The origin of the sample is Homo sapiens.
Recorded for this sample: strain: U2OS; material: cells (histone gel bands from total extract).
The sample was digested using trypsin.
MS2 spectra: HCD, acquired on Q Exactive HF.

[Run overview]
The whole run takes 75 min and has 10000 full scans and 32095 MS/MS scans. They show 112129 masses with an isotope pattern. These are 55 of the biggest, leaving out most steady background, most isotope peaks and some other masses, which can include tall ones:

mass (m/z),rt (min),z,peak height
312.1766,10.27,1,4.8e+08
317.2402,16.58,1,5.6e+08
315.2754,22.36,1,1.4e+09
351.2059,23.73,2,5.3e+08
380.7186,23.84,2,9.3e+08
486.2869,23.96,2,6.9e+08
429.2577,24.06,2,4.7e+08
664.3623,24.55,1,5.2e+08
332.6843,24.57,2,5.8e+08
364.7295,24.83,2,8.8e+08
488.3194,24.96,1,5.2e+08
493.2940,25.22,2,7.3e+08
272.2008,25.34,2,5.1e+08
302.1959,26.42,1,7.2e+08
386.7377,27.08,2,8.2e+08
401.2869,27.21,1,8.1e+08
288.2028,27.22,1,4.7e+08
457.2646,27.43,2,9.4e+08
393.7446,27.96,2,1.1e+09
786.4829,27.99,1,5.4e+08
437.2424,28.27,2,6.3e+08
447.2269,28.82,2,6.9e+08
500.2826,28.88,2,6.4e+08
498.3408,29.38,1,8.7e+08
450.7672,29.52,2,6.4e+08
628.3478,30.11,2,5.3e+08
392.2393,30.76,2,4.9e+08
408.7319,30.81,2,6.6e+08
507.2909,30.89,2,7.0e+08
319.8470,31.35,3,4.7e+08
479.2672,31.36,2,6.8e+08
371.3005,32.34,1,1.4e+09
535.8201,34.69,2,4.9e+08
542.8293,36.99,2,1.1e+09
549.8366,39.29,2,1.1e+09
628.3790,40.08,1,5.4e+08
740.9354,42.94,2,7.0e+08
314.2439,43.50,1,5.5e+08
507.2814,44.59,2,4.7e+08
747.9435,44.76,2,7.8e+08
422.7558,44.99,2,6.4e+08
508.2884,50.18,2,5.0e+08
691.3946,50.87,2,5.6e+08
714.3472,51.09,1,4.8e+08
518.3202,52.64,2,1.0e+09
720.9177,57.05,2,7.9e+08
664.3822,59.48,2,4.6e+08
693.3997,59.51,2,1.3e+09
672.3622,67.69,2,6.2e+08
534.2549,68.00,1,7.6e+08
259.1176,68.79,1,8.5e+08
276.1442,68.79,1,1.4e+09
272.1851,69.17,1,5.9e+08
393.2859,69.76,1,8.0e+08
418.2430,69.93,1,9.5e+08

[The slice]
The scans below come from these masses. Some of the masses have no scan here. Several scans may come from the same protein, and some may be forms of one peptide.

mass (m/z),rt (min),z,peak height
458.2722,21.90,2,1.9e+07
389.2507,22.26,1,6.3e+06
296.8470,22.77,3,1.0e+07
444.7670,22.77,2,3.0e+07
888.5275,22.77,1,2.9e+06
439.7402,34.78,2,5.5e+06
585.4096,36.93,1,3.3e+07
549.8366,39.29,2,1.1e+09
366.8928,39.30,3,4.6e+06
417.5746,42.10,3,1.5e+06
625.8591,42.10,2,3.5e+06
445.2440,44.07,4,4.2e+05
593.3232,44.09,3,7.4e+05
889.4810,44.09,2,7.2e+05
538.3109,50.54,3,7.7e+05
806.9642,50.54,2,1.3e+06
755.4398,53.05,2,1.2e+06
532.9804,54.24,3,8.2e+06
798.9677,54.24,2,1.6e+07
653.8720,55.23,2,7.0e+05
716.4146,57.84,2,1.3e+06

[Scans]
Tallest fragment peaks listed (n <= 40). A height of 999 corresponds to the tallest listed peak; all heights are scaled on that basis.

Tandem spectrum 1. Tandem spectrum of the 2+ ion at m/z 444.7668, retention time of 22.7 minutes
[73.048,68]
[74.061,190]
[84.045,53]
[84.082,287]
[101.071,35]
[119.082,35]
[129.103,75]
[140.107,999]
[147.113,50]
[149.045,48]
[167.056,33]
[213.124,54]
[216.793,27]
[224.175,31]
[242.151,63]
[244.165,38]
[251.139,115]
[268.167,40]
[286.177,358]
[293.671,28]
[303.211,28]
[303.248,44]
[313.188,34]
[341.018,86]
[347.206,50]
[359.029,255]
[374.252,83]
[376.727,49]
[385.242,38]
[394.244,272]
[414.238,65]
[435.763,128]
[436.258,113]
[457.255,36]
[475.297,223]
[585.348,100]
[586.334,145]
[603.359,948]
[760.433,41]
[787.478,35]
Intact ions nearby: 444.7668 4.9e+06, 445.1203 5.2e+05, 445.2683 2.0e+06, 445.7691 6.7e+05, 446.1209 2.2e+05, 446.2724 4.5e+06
Top candidate: TK(prop)QTARK
Match confidence: 0.90
Ions assigned:
  603.359 y_5
  286.177 b_2
  84.082 imm. K-17
  394.244 y_6^2
  475.297 y_4
  74.061 a_1
  586.334 y_5-17
  435.763 precursor-18^2
  436.258 precursor-17^2
  585.348 y_5-18
  374.252 y_3
  129.103 y_1-18
  414.238 b_3
  84.045 imm. Q-17
  147.113 y_1
  268.167 b_2-18
  385.242 y_6-18^2
  457.255 internal-QTAR
  787.478 y_6
  101.071 imm. Q
  313.188 internal-K(prop)Q
  303.211 y_2
  293.671 y_5-17^2

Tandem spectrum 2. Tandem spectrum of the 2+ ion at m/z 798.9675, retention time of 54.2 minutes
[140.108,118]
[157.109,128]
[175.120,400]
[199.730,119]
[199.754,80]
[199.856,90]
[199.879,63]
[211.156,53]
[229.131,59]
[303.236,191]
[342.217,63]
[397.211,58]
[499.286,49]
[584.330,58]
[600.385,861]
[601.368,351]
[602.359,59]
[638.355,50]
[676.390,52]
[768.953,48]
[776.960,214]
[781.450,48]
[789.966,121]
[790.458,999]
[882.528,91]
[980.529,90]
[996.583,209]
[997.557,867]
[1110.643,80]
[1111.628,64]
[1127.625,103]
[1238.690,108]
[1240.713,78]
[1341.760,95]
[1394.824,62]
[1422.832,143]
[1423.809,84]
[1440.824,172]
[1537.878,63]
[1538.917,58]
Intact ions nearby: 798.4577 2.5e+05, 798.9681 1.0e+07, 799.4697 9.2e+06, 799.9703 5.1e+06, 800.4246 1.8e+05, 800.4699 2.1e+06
Top candidate: RVTIMPK(prop)DIQLAR
Match confidence: 0.90
Ions assigned:
  790.458 precursor-17^2
  997.557 b_8
  600.385 y_5
  175.120 y_1
  996.583 y_8
  1440.824 y_12
  1422.832 b_12
  157.109 y_1-18
  789.966 precursor-18^2
  1238.690 b_10
  1127.625 y_9
  1341.760 y_11
  882.528 b_7
  980.529 b_8-17
  1423.809 y_12-17
  1110.643 b_9
  1240.713 y_10
  342.217 y_3-17
  1394.824 a_12
  229.131 y_2-17
  397.211 internal-PK(prop)D
  584.330 b_5-17
  676.390 b_11^2
  638.355 internal-PK(prop)DIQ
  499.286 b_8^2

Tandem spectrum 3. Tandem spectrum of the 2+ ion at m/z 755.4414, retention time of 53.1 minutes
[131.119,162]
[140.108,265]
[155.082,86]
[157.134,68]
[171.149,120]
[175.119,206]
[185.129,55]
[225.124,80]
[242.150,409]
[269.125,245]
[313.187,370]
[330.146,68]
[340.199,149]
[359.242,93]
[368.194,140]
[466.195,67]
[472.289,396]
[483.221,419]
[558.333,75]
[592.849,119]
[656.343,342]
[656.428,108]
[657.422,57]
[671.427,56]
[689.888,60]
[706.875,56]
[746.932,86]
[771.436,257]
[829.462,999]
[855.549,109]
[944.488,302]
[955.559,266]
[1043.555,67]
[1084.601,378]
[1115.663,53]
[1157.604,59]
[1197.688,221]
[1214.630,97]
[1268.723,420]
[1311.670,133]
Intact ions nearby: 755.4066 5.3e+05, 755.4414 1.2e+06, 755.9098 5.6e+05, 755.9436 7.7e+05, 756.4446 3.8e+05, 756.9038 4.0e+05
Top candidate: LQALEK(prop)DK(prop)PSLR
Match confidence: 0.90
Ions assigned:
  1268.723 y_10
  242.150 b_2
  472.289 y_4
  1084.601 y_8
  313.187 b_3
  955.559 y_7
  771.436 y_6
  1197.688 y_9
  175.119 y_1
  225.124 b_2-17
  157.134 internal-AL-28
  689.888 y_11-18^2
  185.129 internal-AL

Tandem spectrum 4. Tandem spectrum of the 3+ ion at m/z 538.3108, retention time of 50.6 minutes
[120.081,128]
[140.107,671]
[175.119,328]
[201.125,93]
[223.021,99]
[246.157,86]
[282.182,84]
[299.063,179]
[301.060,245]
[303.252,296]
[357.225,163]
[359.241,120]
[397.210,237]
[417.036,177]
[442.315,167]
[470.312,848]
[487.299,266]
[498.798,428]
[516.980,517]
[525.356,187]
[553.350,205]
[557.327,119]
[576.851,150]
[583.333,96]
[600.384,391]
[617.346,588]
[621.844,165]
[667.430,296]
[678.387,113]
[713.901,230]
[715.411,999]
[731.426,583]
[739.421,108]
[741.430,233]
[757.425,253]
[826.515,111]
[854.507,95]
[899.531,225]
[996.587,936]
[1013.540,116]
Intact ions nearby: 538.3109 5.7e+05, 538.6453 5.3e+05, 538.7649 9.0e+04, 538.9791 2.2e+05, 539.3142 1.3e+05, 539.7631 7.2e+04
Compared with scan 2, the neutral mass is about 15.99 Da heavier. The peaks in common include scan 2's y_1, y_5 and y_8. Shifted by that mass: scan 2's b_8 to 1013.540.
Top candidate: RVTIM(ox)PK(prop)DIQLAR
Match confidence: 0.90
Ions assigned:
  715.411 y_6
  996.587 y_8
  470.312 b_4
  617.346 b_5
  516.980 precursor-64^3
  498.798 y_8^2
  600.384 y_5
  175.119 y_1
  487.299 y_4
  397.210 internal-PK(prop)D
  899.531 y_7
  553.350 b_5-64
  442.315 a_4
  357.225 b_3
  359.241 y_3
  1013.540 b_8
  201.125 internal-VT
  246.157 y_2
  282.182 internal-PK(prop)

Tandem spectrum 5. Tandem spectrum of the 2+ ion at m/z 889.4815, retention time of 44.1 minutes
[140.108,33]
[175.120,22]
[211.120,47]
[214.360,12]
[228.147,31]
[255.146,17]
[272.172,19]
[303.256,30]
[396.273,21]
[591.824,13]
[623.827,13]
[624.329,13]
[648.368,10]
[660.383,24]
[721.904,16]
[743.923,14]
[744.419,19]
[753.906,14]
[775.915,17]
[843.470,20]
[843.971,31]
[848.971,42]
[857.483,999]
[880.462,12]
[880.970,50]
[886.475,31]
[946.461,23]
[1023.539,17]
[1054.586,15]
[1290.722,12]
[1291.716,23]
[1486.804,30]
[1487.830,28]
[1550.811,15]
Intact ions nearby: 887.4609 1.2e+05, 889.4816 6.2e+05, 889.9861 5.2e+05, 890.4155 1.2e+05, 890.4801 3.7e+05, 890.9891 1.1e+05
Top candidate: ARPVM(ox)K(prop)HPEQIFPR
Match confidence: 0.85
Ions assigned:
  857.483 precursor-64^2
  880.970 precursor-17^2
  211.120 b_2-17
  228.147 b_2
  886.475 y_7
  660.383 y_5
  175.120 y_1
  272.172 y_2
  775.915 y_12^2
  255.146 y_2-17
  1023.539 y_8
  1054.586 b_9-64
  1550.811 y_12
  753.906 b_12^2
  624.329 b_10^2 iso1
  623.827 b_10^2
  880.462 precursor-18^2

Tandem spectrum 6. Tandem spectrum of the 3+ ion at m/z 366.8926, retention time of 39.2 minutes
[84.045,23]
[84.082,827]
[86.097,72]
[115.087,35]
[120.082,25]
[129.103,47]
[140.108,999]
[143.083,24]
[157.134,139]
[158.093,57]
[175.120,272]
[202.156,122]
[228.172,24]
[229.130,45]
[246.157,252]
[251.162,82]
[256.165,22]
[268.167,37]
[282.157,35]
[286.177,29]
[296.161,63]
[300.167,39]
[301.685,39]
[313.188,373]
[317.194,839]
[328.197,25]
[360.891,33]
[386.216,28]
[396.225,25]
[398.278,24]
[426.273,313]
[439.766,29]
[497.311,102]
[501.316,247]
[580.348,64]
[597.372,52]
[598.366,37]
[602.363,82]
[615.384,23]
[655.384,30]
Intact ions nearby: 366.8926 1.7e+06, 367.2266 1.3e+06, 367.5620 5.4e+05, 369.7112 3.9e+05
Top candidate: K(prop)QLATK(prop)AAR
Match confidence: 0.85
Ions assigned:
  317.194 y_3
  313.188 b_2
  426.273 b_3
  175.120 y_1
  246.157 y_2
  501.316 y_4
  157.134 a_1
  497.311 b_4
  602.363 y_5
  251.162 y_4^2
  86.097 imm. L/I
  580.348 b_5-18
  296.161 b_2-17
  158.093 y_1-17
  229.130 y_2-17
  301.685 y_5^2
  300.167 y_3-17
  268.167 internal-TK(prop)-18
  115.087 internal-AA-28
  360.891 precursor-18^3
  286.177 internal-TK(prop)
  328.197 y_6-18^2
  143.083 internal-AA
  228.172 internal-K(prop)A-28
  398.278 a_3
  84.045 imm. Q-17
  256.165 internal-K(prop)A

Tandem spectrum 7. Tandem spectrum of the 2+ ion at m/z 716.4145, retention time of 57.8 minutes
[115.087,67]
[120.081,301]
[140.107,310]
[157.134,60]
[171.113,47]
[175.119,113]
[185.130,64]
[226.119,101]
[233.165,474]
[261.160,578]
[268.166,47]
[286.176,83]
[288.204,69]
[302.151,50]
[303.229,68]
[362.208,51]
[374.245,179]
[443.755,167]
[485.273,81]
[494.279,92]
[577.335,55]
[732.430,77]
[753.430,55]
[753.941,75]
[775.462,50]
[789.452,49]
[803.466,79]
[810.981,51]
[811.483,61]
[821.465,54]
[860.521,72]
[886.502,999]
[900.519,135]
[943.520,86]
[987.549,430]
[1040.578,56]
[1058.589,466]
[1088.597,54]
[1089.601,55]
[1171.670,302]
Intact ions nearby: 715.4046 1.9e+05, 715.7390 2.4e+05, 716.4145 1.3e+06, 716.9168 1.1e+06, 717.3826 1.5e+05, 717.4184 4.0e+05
Top candidate: FLLATPTK(prop)SELR
Match confidence: 0.85
Ions assigned:
  886.502 y_7
  261.160 b_2
  233.165 a_2
  1058.589 y_9
  987.549 y_8
  1171.670 y_10
  120.081 imm. F
  374.245 b_3
  443.755 y_7^2
  175.119 y_1
  494.279 y_8^2
  286.176 internal-TK(prop)
  485.273 y_8-18^2
  288.204 y_2
  185.130 internal-LA
  157.134 internal-LA-28
  1040.578 y_9-18
  577.335 y_10-18^2
  789.452 y_6
  268.166 internal-TK(prop)-18

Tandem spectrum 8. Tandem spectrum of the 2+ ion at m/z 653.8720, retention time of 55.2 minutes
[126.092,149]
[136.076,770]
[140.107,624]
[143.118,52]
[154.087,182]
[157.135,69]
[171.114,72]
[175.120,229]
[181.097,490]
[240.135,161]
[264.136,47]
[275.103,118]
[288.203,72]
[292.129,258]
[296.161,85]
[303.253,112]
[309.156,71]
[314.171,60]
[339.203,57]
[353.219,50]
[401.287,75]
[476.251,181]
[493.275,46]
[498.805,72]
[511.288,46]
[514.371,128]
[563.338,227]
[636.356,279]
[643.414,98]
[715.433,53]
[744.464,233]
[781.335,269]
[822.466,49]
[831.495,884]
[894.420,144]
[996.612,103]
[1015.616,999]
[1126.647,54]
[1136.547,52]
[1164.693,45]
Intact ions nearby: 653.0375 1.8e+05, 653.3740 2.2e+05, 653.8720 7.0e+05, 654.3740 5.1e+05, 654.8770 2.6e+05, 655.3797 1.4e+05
Top candidate: YQK(prop)STELLIR
Match confidence: 0.90
Ions assigned:
  1015.616 y_8
  831.495 y_7
  136.076 imm. Y
  292.129 b_2
  744.464 y_6
  175.120 y_1
  563.338 y_9-18^2
  476.251 b_3
  514.371 y_4
  275.103 b_2-17
  643.414 y_5
  401.287 y_3
  288.203 y_2
  1126.647 y_9-17
  264.136 a_2

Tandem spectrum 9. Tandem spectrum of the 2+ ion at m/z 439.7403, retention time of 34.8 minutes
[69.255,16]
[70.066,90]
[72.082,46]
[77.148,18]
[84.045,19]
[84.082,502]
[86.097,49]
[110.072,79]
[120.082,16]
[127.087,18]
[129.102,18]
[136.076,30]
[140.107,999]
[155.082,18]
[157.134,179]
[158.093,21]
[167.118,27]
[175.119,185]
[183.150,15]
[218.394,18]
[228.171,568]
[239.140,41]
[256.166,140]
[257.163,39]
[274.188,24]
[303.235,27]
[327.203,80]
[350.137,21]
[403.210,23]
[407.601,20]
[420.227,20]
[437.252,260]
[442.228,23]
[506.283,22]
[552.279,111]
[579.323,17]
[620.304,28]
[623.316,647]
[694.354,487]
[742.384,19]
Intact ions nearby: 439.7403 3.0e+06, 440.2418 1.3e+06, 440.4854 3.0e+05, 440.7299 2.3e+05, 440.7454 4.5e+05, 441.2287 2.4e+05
Top candidate: K(prop)AADYVR
Match confidence: 0.80
Next best: (prop)-KAADYVR (0.10)
These differ only in where the modification sits.
Ions assigned (best match):
  623.316 y_5
  228.171 a_2
  694.354 y_6
  437.252 y_3
  175.119 y_1
  157.134 a_1
  256.166 b_2
  552.279 y_4
  327.203 b_3
  72.082 imm. V
  239.140 b_2-17
  257.163 y_2-17
  136.076 imm. Y
  274.188 y_2
  442.228 b_4
  350.137 internal-ADY
  158.093 y_1-17
  420.227 y_3-17

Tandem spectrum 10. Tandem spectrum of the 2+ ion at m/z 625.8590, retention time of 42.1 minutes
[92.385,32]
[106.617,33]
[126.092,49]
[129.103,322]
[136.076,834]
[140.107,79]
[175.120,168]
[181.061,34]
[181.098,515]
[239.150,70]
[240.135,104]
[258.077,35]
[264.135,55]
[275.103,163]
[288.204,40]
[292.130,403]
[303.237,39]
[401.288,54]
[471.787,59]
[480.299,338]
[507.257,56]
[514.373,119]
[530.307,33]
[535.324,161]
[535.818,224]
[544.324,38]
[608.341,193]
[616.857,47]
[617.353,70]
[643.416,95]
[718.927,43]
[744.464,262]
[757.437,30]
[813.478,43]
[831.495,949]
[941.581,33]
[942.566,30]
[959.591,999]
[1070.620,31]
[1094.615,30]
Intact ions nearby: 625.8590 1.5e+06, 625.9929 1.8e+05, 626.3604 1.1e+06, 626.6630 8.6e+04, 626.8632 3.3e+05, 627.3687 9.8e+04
Against scan 8, this peptide measures about 56.03 Da lighter. Recurring here: scan 8's b_2, y_1, y_2, y_3, y_4, y_5, y_6 and y_7. Moved by the same mass: that scan's y_8 to 959.591.
Top candidate: YQKSTELLIR
Match confidence: 0.99
Ions assigned:
  959.591 y_8
  831.495 y_7
  136.076 imm. Y
  292.130 b_2
  480.299 y_8^2
  744.464 y_6
  535.818 y_9-17^2
  175.120 y_1
  275.103 b_2-17
  535.324 y_9-18^2
  514.373 y_4
  643.416 y_5
  617.353 precursor-17^2
  471.787 y_8-17^2
  507.257 b_4
  264.135 a_2
  401.288 y_3
  616.857 precursor-18^2
  813.478 y_7-18
  288.204 y_2
  544.324 y_9^2
  941.581 y_8-18
  1070.620 y_9-17
  942.566 y_8-17

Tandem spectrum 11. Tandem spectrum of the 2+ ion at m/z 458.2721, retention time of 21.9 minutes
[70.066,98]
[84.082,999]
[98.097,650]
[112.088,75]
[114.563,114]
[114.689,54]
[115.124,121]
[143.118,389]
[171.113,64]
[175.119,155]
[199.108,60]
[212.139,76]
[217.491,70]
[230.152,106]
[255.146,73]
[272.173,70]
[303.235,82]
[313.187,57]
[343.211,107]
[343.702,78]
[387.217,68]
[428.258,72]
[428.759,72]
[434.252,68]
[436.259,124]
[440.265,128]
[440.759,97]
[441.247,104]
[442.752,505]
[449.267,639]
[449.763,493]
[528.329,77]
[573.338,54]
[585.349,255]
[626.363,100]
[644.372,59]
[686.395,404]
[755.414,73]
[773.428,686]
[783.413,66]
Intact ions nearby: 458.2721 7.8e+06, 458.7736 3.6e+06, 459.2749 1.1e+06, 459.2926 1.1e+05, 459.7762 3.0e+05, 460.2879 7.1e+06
Top candidate: K(me)STGGKAPR
Match confidence: 0.90
Ions assigned:
  84.082 imm. K-17
  773.428 y_8
  449.267 precursor-18^2
  449.763 precursor-17^2
  686.395 y_7
  585.349 y_6
  175.119 y_1
  115.124 a_1
  343.211 y_3
  230.152 b_2
  626.363 b_7-18
  70.066 imm. P
  343.702 y_7^2
  528.329 y_5
  212.139 b_2-18
  112.088 imm. R-17
  755.414 y_8-18
  255.146 y_2-17
  272.173 y_2
  387.217 y_8^2
  644.372 b_7
  313.187 b_3-18
  573.338 b_6

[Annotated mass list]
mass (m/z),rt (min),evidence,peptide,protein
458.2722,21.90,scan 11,K(me)STGGKAPR,H3C1 (or a close relative)
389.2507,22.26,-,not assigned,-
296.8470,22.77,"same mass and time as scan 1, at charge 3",TK(prop)QTARK,H3C1 (or a close relative)
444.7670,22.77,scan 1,TK(prop)QTARK,H3C1 (or a close relative)
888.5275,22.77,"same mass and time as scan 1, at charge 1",TK(prop)QTARK,H3C1 (or a close relative)
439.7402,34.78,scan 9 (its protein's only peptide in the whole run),K(prop)AADYVR (site uncertain),MPC1 (rests on one peptide)
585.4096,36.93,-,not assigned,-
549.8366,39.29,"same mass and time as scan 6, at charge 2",K(prop)QLATK(prop)AAR,H3C1 (or a close relative)
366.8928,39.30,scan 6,K(prop)QLATK(prop)AAR,H3C1 (or a close relative)
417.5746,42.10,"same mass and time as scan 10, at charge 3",YQKSTELLIR,H3C1 (or a close relative)
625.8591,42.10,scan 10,YQKSTELLIR,H3C1 (or a close relative)
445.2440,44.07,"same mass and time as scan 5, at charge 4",ARPVM(ox)K(prop)HPEQIFPR,MRPS9
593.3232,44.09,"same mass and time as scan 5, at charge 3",ARPVM(ox)K(prop)HPEQIFPR,MRPS9
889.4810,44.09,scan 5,ARPVM(ox)K(prop)HPEQIFPR,MRPS9
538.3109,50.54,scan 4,RVTIM(ox)PK(prop)DIQLAR,H3C1 (or a close relative)
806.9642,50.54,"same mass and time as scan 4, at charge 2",RVTIM(ox)PK(prop)DIQLAR,H3C1 (or a close relative)
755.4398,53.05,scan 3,LQALEK(prop)DK(prop)PSLR,RNH1
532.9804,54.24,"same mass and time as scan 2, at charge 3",RVTIMPK(prop)DIQLAR,H3C1 (or a close relative)
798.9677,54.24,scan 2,RVTIMPK(prop)DIQLAR,H3C1 (or a close relative)
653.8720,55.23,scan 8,YQK(prop)STELLIR,H3C1 (or a close relative)
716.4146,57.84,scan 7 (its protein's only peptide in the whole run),FLLATPTK(prop)SELR,KCTD9 (rests on one peptide)

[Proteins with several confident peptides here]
- Scans 1, 2, 4, 6, 8, 10 and 11: 5 peptides of Histone H3.1 (H3C1, P68431). These scans cover residues 4-27, 55-64 and 117-129 of its 136 residues. Each could also come from a close relative.